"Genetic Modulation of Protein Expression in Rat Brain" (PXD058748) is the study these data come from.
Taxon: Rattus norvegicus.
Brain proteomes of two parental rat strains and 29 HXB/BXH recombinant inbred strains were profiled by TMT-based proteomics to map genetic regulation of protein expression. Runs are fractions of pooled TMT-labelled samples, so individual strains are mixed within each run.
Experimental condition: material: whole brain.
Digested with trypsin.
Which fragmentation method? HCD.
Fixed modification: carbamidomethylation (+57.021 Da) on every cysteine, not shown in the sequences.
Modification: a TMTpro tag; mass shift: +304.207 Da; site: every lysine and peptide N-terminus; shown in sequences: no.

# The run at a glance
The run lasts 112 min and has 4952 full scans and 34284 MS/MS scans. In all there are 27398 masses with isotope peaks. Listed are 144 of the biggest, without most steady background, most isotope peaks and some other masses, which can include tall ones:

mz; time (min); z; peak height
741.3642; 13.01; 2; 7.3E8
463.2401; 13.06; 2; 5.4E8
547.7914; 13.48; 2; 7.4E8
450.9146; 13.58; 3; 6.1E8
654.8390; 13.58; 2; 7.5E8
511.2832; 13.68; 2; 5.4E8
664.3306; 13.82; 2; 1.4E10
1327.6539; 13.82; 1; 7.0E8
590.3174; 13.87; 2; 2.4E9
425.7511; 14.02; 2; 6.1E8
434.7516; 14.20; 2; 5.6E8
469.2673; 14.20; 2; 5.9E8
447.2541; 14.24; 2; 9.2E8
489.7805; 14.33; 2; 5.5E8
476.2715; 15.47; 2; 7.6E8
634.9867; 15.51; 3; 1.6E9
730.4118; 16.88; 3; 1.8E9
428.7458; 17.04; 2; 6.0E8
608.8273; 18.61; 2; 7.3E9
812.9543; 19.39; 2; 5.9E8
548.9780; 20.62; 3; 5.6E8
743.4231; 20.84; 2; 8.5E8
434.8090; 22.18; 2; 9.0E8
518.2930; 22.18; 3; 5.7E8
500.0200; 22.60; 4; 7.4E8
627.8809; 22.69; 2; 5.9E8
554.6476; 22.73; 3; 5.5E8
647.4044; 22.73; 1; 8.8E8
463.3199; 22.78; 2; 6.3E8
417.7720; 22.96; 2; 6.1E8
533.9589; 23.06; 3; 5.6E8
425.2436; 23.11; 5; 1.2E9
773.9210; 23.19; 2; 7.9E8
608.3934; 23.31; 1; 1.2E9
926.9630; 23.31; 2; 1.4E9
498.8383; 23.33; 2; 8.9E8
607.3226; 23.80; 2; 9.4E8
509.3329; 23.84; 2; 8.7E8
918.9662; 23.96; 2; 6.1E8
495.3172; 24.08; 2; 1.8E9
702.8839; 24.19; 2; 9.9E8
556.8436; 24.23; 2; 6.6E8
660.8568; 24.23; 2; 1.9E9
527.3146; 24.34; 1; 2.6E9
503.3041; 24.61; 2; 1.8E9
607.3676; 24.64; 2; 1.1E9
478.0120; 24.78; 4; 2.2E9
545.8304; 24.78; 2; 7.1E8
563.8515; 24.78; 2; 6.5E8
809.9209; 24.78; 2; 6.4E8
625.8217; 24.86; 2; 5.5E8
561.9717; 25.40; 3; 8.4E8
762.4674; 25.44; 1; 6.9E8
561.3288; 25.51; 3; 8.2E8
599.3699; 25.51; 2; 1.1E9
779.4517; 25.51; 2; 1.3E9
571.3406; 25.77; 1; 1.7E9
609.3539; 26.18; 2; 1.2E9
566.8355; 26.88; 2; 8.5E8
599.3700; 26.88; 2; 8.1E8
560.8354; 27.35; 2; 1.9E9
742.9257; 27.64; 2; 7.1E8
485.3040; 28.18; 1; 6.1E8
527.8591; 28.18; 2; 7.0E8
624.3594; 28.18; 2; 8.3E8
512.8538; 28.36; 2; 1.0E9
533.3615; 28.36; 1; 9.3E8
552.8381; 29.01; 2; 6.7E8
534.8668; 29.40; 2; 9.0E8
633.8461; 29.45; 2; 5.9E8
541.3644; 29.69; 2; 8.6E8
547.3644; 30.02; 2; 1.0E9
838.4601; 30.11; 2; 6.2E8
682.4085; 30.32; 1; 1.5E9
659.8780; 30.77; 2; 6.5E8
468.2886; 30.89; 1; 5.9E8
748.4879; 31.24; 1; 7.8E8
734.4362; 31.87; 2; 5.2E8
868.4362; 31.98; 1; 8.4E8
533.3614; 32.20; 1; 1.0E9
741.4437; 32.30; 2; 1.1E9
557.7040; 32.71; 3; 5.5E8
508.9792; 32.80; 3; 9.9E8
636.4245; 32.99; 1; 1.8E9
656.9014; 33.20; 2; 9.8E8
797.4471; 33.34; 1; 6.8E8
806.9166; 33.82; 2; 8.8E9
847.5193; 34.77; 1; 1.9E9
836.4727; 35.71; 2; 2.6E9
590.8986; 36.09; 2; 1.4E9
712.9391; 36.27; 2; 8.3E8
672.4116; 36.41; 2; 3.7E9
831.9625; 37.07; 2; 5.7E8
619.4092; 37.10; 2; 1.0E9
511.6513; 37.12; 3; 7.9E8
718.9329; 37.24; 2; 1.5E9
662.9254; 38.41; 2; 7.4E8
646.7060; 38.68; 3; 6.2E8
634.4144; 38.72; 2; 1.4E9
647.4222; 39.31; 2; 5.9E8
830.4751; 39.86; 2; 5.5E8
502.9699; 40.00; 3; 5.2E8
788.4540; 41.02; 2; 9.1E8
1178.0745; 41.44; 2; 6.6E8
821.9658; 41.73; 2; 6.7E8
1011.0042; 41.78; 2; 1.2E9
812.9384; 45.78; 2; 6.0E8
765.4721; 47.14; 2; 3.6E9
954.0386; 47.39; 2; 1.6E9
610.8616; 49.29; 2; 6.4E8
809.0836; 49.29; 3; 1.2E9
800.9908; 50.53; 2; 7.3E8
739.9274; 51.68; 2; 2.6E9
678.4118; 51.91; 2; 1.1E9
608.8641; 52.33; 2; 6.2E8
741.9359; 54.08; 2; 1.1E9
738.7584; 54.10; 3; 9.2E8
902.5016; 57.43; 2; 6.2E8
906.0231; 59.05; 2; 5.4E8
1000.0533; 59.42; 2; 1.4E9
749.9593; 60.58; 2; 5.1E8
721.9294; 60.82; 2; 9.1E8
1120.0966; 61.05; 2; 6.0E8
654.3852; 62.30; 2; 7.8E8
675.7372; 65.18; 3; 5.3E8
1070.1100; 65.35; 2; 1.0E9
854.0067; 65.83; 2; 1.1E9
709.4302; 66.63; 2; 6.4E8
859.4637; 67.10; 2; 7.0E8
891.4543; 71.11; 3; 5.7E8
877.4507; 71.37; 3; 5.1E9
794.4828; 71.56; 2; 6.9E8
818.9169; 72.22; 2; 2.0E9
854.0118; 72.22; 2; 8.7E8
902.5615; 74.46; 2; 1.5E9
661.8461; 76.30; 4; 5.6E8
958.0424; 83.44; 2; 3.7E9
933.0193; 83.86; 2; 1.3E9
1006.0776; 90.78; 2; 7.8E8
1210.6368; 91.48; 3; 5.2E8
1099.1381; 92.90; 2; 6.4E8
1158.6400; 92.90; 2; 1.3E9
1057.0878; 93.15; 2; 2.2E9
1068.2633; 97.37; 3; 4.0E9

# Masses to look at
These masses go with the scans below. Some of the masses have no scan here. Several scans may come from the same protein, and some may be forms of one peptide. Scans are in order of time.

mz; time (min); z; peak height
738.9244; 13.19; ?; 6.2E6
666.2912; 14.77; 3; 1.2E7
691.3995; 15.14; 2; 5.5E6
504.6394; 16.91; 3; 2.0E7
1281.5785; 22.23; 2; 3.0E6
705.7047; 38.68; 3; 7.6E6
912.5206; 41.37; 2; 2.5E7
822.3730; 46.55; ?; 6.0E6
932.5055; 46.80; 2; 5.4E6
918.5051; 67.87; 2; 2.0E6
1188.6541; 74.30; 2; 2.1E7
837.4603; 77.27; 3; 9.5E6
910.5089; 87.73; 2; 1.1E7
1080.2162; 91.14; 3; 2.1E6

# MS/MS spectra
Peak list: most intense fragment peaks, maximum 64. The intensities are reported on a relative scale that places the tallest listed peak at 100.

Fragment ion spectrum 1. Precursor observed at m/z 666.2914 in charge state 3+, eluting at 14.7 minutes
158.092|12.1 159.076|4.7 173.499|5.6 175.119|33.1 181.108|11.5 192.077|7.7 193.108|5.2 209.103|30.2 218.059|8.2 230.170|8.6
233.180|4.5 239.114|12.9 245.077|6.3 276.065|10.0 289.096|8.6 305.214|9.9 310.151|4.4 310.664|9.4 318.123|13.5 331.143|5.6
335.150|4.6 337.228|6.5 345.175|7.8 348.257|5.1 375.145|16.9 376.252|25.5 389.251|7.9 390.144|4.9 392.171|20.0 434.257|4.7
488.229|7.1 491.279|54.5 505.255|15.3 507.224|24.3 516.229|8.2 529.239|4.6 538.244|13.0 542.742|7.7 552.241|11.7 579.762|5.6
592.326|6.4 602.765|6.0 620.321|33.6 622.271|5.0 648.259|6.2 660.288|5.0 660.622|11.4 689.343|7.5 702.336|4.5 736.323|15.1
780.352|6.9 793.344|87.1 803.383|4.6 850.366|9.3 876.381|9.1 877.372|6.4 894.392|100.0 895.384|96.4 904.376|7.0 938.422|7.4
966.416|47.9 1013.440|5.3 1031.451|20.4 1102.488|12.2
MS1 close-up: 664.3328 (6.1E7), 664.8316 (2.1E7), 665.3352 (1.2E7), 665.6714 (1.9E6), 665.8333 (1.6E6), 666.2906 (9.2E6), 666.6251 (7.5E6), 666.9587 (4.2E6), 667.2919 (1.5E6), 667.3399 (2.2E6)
Match: ADECDAHTGACLGCR [99%]
Identified fragments:
158.092 → y1-NH3
159.076 → int TG
175.119 → y1
181.108 → int AH-CO
209.103 → int AH
218.059 → int GC
239.114 → int HT
245.077 → int DE
276.065 → int CD
289.096 → int GAC
305.214 → cleaved tag
310.151 → int AHT
318.123 → y2-NH3
331.143 → int CLG
335.150 → y2
348.257 → a1
375.145 → y3-NH3
376.252 → b1
390.144 → int TGAC
392.171 → y3
488.229 → y4-NH3
491.279 → b2
505.255 → y4
507.224 → y9-H2O++
516.229 → y9++
542.742 → y10-H2O++
552.241 → b7++
592.326 → a3
602.765 → b8++
620.321 → b3
622.271 → b9-H2O++
648.259 → y5-NH3
660.288 → precursor-H2O+++
660.622 → precursor-NH3+++
736.323 → y6
780.352 → b4
793.344 → y7
876.381 → y8-H2O
877.372 → b5-H2O
894.392 → y8
895.384 → b5
938.422 → a6
966.416 → b6
1013.440 → y9-H2O
1031.451 → y9
1102.488 → y10

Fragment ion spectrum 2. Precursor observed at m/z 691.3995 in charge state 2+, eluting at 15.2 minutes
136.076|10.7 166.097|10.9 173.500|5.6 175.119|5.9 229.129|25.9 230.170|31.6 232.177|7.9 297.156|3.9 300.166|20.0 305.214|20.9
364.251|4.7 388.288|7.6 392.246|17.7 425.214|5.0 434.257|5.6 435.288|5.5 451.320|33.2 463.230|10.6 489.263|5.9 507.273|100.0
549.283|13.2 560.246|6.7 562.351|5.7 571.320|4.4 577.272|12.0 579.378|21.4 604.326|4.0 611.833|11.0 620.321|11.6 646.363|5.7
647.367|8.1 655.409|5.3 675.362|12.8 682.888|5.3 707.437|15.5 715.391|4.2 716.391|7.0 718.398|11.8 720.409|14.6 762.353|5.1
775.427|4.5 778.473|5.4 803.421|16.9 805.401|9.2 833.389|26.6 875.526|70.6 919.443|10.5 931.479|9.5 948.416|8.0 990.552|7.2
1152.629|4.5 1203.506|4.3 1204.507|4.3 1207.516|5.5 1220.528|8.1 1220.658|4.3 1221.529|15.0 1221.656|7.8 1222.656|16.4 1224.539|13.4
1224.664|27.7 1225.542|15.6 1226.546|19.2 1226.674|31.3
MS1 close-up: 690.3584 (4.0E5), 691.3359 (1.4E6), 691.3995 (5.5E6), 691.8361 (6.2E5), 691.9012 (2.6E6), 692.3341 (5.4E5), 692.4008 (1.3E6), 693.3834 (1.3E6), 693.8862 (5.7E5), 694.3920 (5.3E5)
Match: SDPAQQK [99%]
Identified fragments:
297.156 → int PAQ
305.214 → cleaved tag
364.251 → a1
392.246 → b1
425.214 → int PAQQ
451.320 → y1
489.263 → b2-H2O
507.273 → b2
562.351 → y2-NH3
579.378 → y2
604.326 → b3
647.367 → a4
675.362 → b4
682.888 → precursor-NH3++
707.437 → y3
775.427 → a5
778.473 → y4
803.421 → b5
875.526 → y5
931.479 → b6
990.552 → y6

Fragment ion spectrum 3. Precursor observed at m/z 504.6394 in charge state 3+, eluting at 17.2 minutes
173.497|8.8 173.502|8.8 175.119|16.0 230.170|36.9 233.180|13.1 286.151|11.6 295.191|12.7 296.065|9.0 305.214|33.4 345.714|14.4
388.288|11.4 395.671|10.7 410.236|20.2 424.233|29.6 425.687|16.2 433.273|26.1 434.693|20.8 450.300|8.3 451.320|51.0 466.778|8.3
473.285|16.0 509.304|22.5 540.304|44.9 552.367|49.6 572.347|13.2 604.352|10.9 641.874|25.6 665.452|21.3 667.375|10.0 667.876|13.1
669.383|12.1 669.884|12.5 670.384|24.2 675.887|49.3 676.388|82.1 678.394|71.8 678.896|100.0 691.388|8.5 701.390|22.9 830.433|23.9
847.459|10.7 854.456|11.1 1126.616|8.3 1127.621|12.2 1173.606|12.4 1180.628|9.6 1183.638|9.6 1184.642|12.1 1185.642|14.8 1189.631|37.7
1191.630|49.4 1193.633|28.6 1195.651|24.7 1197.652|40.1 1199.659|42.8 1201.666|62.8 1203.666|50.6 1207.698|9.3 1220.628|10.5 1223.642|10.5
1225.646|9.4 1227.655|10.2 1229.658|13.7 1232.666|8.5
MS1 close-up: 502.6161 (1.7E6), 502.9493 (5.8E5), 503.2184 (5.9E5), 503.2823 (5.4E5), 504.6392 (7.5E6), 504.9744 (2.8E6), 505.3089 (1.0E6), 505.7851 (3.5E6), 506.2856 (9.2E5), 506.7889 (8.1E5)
Match: QREELTK [98%]
Identified fragments:
295.191 → b2++
305.214 → cleaved tag
424.233 → b4++
433.273 → b1
451.320 → y1
552.367 → y2
572.347 → b2-NH3
665.452 → y3
701.390 → b3-NH3
830.433 → b4-NH3
847.459 → b4

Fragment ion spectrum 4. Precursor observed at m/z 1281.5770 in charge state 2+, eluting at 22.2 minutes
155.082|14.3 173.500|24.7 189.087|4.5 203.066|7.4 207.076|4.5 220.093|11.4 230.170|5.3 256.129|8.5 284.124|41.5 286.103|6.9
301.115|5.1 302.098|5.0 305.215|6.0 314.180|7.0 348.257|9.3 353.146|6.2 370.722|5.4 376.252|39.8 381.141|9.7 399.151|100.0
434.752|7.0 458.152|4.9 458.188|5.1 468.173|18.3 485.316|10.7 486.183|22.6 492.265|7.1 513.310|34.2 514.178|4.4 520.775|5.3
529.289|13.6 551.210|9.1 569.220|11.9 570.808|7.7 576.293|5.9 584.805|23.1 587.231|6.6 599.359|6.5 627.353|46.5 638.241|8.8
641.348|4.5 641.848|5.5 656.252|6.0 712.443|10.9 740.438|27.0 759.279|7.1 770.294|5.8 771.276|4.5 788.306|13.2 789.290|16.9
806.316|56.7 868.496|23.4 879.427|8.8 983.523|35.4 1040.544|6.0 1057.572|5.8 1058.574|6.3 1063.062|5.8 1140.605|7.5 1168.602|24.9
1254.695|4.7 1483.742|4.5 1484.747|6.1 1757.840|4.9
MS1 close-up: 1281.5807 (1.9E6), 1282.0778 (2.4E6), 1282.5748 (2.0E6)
Match: AHNLQDGQISDTGDPGEDSTSN [99%]
Identified fragments:
155.082 → int PG
189.087 → int ST
203.066 → y2-NH3
220.093 → y2
284.124 → int PGE
301.115 → int QDG
302.098 → int GED
305.215 → cleaved tag
348.257 → a1
376.252 → b1
399.151 → int DPGE
485.316 → a2
486.183 → int PGEDS
513.310 → b2
587.231 → int PGEDST
599.359 → a3
627.353 → b3
712.443 → a4
740.438 → b4
788.306 → y8-H2O
789.290 → y8-NH3
806.316 → y8
868.496 → b5
983.523 → b6
1040.544 → b7
1140.605 → a8
1168.602 → b8
1483.742 → b11
1484.747 → b11 iso1

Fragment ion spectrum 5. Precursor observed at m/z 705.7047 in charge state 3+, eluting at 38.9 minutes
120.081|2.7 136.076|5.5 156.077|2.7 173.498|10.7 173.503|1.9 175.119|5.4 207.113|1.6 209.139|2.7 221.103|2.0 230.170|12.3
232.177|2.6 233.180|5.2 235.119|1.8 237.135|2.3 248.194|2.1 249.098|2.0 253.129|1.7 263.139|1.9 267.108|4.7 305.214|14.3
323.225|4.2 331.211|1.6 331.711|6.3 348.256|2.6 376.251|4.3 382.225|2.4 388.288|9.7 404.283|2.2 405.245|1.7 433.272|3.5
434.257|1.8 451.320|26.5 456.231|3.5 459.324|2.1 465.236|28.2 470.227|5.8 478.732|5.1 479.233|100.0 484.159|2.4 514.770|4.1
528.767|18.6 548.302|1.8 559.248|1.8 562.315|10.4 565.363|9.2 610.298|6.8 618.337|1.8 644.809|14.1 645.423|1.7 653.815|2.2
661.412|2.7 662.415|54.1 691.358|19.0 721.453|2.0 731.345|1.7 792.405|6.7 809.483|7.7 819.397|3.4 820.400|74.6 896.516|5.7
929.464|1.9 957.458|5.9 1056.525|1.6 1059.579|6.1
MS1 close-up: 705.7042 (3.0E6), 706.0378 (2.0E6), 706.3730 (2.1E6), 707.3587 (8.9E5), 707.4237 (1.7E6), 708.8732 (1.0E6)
Match: AGEEEHVYSFPNK [99%]
Identified fragments:
120.081 → imm. F
136.076 → imm. Y
209.139 → int HV-CO
237.135 → int HV
249.098 → int EH-H2O
263.139 → int VY
267.108 → int EH
305.214 → cleaved tag
331.711 → y3++
348.256 → a1
376.251 → b1
405.245 → y4++
433.272 → b2
451.320 → y1
470.227 → b6-H2O++
479.233 → b6++
528.767 → b7++
562.315 → b3
565.363 → y2
610.298 → b8++
644.809 → b9-H2O++
653.815 → b9++
662.415 → y3
691.358 → b4
792.405 → a5
809.483 → y4
820.400 → b5
896.516 → y5
929.464 → a6
957.458 → b6
1056.525 → b7
1059.579 → y6

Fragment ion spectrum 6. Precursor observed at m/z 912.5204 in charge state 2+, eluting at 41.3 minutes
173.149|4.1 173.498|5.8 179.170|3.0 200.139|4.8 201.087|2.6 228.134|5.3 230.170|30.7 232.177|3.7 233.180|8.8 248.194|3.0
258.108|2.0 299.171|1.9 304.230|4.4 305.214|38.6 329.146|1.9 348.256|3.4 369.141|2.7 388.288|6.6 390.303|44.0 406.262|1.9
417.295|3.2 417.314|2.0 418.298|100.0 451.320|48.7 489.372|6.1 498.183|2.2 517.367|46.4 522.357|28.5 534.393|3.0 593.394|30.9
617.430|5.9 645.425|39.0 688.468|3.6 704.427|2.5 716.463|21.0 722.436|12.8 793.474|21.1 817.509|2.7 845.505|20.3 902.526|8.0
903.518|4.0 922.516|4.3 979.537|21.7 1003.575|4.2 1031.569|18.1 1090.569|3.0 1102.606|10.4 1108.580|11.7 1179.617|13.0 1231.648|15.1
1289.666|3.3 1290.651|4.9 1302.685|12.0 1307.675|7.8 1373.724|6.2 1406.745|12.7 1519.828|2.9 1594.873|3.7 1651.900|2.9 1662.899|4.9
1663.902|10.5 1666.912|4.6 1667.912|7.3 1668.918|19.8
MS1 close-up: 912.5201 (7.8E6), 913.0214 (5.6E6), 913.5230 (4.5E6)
Match: IVQAEGEAEAAK [99%]
Identified fragments:
200.139 → int VQ-CO
201.087 → int AE
228.134 → int VQ
258.108 → int AEG
299.171 → int VQA
305.214 → cleaved tag
329.146 → int QAE
390.303 → a1
418.298 → b1
451.320 → y1
489.372 → a2
517.367 → b2
522.357 → y2
593.394 → y3
617.430 → a3
645.425 → b3
688.468 → a4
704.427 → y4-H2O
716.463 → b4
722.436 → y4
793.474 → y5
817.509 → a5
845.505 → b5
902.526 → b6
903.518 → precursor-H2O++
922.516 → y6
979.537 → y7
1003.575 → a7
1031.569 → b7
1090.569 → y8-H2O
1102.606 → b8
1108.580 → y8
1179.617 → y9
1231.648 → b9
1289.666 → y10-H2O
1290.651 → y10-NH3
1302.685 → b10
1307.675 → y10
1373.724 → b11
1406.745 → y11

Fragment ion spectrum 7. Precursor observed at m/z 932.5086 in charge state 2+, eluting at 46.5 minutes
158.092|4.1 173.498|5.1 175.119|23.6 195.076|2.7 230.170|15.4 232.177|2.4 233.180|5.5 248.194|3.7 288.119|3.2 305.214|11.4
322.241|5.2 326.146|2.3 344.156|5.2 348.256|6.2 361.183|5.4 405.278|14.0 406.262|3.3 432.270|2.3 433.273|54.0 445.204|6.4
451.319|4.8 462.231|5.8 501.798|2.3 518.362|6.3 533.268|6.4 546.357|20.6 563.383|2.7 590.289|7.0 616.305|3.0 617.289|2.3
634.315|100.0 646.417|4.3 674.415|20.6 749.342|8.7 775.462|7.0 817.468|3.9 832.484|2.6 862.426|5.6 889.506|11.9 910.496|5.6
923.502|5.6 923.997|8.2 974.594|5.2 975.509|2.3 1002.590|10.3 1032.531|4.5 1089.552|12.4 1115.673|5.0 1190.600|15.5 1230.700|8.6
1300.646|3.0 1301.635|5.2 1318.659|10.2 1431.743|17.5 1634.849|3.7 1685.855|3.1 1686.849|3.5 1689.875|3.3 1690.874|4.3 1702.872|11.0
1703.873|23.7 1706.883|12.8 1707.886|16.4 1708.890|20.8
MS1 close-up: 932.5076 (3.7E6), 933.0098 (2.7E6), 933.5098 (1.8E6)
Match: QLQTGGIIDTATGER [99%]
Identified fragments:
158.092 → y1-NH3
175.119 → y1
288.119 → int DTA
305.214 → cleaved tag
344.156 → y3-NH3
361.183 → y3
405.278 → a1
433.273 → b1
445.204 → y4-NH3
462.231 → y4
518.362 → a2
533.268 → y5
546.357 → b2
616.305 → y6-H2O
617.289 → y6-NH3
634.315 → y6
646.417 → a3
674.415 → b3
749.342 → y7
775.462 → b4
832.484 → b5
862.426 → y8
889.506 → b6
923.502 → precursor-H2O++
923.997 → precursor-NH3++
974.594 → a7
975.509 → y9
1002.590 → b7
1032.531 → y10
1089.552 → y11
1115.673 → b8
1190.600 → y12
1230.700 → b9
1300.646 → y13-H2O
1301.635 → y13-NH3
1318.659 → y13
1431.743 → y14

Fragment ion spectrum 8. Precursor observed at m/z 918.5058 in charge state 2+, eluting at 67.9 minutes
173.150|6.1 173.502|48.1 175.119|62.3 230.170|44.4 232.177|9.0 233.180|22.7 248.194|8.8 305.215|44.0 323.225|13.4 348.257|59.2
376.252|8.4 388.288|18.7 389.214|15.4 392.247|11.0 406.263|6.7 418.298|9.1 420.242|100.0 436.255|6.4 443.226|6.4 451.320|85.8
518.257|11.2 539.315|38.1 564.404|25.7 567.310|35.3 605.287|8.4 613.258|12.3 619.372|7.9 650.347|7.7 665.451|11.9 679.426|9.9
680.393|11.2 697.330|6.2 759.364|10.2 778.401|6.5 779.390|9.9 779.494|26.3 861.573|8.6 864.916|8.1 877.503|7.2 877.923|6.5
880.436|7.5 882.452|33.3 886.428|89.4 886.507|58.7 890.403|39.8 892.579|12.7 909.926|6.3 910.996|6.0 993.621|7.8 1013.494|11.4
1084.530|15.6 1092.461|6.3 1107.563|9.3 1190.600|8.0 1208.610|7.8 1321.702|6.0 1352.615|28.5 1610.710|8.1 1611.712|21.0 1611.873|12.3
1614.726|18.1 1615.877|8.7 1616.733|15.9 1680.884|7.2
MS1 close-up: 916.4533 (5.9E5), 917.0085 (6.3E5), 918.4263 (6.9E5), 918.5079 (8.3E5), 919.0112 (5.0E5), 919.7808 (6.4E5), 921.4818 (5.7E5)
Match: DFM[Oxidation]ETLNTLK [99%]
Identified fragments:
305.215 → cleaved tag
392.247 → a1
420.242 → b1
451.320 → y1
539.315 → a2
564.404 → y2
567.310 → b2
650.347 → b3-CH4SO
665.451 → y3
779.390 → b4-CH4SO
779.494 → y4
880.436 → b5-CH4SO
886.507 → precursor-CH4SO++
892.579 → y5
993.621 → y6
1107.563 → b7-CH4SO
1208.610 → b8-CH4SO
1321.702 → b9-CH4SO

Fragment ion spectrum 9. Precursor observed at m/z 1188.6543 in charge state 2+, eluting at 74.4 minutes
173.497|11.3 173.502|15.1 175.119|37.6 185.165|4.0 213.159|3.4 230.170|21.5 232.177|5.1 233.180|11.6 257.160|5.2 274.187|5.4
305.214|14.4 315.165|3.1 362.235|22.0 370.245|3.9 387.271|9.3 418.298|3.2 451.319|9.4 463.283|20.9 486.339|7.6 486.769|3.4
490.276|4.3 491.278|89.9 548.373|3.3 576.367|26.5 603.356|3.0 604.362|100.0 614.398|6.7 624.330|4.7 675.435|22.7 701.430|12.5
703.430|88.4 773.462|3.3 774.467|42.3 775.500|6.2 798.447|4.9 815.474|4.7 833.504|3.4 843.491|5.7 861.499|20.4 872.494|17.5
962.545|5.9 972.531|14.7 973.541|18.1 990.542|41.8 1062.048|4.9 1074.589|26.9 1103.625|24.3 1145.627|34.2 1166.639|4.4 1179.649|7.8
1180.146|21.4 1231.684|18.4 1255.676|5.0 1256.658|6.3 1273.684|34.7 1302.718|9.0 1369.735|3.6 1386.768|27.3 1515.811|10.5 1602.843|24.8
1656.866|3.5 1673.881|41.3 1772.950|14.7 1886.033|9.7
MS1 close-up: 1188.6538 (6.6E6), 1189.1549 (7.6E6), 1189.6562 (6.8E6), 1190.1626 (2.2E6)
Match: GELVASEIQATTGNSQVLVR [99%]
Identified fragments:
175.119 → y1
185.165 → int LV-CO
213.159 → int LV
257.160 → y2-NH3
274.187 → y2
305.214 → cleaved tag
315.165 → int SQV
362.235 → b1
370.245 → y3-NH3
387.271 → y3
463.283 → a2
486.339 → y4
491.278 → b2
576.367 → a3
604.362 → b3
614.398 → y5
675.435 → a4
701.430 → y6
703.430 → b4
774.467 → b5
798.447 → y7-NH3
815.474 → y7
833.504 → a6
843.491 → b6-H2O
861.499 → b6
872.494 → y8
962.545 → a7
972.531 → b7-H2O
973.541 → y9
990.542 → b7
1074.589 → y10
1103.625 → b8
1145.627 → y11
1179.649 → precursor-H2O++
1180.146 → precursor-NH3++
1231.684 → b9
1255.676 → y12-H2O
1256.658 → y12-NH3
1273.684 → y12
1302.718 → b10
1369.735 → y13-NH3
1386.768 → y13
1515.811 → y14
1602.843 → y15
1656.866 → y16-NH3
1673.881 → y16
1772.950 → y17
1886.033 → y18

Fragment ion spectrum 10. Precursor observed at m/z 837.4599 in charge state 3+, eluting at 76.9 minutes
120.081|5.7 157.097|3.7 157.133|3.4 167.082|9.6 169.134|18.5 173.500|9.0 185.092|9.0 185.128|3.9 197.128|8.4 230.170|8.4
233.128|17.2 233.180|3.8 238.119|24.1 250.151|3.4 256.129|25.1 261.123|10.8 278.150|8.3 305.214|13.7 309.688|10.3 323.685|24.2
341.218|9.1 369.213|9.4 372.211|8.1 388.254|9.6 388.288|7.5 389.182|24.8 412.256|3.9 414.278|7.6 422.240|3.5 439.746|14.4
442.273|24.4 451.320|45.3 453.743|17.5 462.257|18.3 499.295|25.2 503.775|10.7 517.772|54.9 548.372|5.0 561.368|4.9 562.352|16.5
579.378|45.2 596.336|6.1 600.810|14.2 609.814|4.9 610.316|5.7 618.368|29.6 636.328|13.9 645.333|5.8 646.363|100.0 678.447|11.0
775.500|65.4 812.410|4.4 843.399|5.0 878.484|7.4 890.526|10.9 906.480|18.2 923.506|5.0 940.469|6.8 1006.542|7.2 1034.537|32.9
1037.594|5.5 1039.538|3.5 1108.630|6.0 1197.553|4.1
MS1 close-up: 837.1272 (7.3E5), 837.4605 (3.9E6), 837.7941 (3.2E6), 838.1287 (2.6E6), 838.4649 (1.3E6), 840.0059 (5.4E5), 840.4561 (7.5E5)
Match: HGFPYQPSALAFDPVQK [99%]
Identified fragments:
120.081 → imm. F
157.097 → int PS-CO
157.133 → int AL-CO
167.082 → int PS-H2O
169.134 → int PV-CO
185.092 → int PS
185.128 → int AL
197.128 → int PV
233.128 → int PY-CO
238.119 → int PSA-H2O
250.151 → b2++
256.129 → int PSA
261.123 → int PY
305.214 → cleaved tag
323.685 → b3++
369.213 → int PSAL
372.211 → b4++
388.254 → y4++
389.182 → int PYQ
414.278 → a1
442.273 → b1
451.320 → y1
453.743 → b5++
499.295 → b2
517.772 → b6++
561.368 → y2-H2O
562.352 → y2-NH3
579.378 → y2
600.810 → b8-H2O++
609.814 → b8++
610.316 → b8++ iso1
618.368 → a3
636.328 → b9-H2O++
645.333 → b9++
646.363 → b3
678.447 → y3
775.500 → y4
878.484 → a5
890.526 → y5
906.480 → b5
1006.542 → y15++
1034.537 → b6
1037.594 → y6
1108.630 → y7

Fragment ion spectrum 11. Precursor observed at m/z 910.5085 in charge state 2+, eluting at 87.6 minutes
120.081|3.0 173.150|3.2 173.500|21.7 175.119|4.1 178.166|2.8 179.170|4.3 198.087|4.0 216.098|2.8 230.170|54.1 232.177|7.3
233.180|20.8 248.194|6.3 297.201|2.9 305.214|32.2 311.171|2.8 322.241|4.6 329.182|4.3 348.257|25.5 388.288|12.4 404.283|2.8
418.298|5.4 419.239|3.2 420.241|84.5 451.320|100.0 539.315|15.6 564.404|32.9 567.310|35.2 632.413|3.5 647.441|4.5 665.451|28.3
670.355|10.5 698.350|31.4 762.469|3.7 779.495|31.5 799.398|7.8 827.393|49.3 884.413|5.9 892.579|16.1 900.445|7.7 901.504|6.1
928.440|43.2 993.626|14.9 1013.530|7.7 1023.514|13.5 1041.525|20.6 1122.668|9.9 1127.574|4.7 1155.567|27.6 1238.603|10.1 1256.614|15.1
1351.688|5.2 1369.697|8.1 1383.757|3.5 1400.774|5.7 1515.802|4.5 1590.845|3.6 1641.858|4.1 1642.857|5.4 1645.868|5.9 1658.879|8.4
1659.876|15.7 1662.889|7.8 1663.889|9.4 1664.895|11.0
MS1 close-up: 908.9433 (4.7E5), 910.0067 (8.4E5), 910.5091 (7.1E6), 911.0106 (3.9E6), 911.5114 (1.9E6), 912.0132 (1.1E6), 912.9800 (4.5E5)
Against scan 8, this peptide measures about 15.99 Da lighter. Recurring here: that scan's b1, b2, y1, y2, y3, y4, y5 and y6.
Match: DFMETLNTLK [99%]
Identified fragments:
120.081 → imm. F
198.087 → int NT-H2O
216.098 → int NT
305.214 → cleaved tag
311.171 → int TLN-H2O
329.182 → int TLN
420.241 → b1
451.320 → y1
539.315 → a2
564.404 → y2
567.310 → b2
647.441 → y3-H2O
665.451 → y3
670.355 → a3
698.350 → b3
762.469 → y4-NH3
779.495 → y4
799.398 → a4
827.393 → b4
892.579 → y5
900.445 → a5
901.504 → precursor-H2O++
928.440 → b5
993.626 → y6
1013.530 → a6
1023.514 → b6-H2O
1041.525 → b6
1122.668 → y7
1127.574 → a7
1155.567 → b7
1238.603 → b8-H2O
1256.614 → b8
1351.688 → b9-H2O
1369.697 → b9
1383.757 → y9-NH3
1400.774 → y9

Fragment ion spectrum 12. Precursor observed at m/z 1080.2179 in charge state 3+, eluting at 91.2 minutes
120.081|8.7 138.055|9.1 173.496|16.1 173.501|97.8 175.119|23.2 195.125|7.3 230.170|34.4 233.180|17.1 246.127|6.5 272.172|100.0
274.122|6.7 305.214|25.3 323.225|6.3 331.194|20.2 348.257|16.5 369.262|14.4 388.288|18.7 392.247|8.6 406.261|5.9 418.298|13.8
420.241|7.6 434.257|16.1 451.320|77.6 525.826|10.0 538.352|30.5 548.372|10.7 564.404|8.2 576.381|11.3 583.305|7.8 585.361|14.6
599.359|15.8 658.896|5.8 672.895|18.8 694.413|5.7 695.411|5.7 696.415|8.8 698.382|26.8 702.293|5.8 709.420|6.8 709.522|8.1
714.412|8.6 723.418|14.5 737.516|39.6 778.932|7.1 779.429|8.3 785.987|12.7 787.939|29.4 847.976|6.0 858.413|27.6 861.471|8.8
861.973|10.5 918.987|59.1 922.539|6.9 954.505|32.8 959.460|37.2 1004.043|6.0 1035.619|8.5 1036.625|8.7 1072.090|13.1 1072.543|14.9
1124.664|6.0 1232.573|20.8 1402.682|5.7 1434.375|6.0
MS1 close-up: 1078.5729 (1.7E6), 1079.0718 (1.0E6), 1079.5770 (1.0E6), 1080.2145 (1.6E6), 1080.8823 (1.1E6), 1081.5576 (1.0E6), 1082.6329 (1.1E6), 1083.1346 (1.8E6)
Match: KPESFFTEFDAVCLTCCSK [99%]
Identified fragments:
120.081 → imm. F
246.127 → int CL-CO
274.122 → int CL
305.214 → cleaved tag
369.262 → b1++
451.320 → y1
525.826 → b4++
538.352 → y2
599.359 → b5++
672.895 → b6++
698.382 → y3
709.522 → a1
714.412 → b7-H2O++
723.418 → b7++
737.516 → b1
778.932 → b8-H2O++
779.429 → b8-NH3++
787.939 → b8++
858.413 → y4
861.471 → b9++
861.973 → b9++ iso1
918.987 → b10++
954.505 → b11++
959.460 → y5
1004.043 → b12++
1072.543 → y6
1232.573 → y7
1402.682 → y9

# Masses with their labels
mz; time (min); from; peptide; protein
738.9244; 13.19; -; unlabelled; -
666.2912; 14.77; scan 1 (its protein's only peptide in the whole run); ADECDAHTGACLGCR; Lamb2 (rests on one peptide)
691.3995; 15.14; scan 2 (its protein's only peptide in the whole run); SDPAQQK; Zfand2b (rests on one peptide)
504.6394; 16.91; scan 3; QREELTK; Kif21a
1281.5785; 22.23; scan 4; AHNLQDGQISDTGDPGEDSTSN; Kif21a
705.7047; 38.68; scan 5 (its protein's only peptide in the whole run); AGEEEHVYSFPNK; Pxn (rests on one peptide)
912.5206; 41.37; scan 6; IVQAEGEAEAAK; Phb2
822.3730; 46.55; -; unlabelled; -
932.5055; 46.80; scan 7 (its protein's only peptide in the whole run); QLQTGGIIDTATGER; Macf1 (rests on one peptide)
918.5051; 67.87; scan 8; DFM[Oxidation]ETLNTLK; Kif21a
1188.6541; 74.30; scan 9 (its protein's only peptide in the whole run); GELVASEIQATTGNSQVLVR; Rdh11 (rests on one peptide)
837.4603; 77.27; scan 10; HGFPYQPSALAFDPVQK; Stxbp5
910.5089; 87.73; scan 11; DFMETLNTLK; Kif21a
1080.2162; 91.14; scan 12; KPESFFTEFDAVCLTCCSK; Sae1

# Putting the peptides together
- Scans 3, 4, 8 and 11: 3 peptides of Kinesin-like protein KIF21A (Kif21a, D3ZCG2). These scans cover residues 354-363, 955-961 and 1651-1672 of its 1672 residues.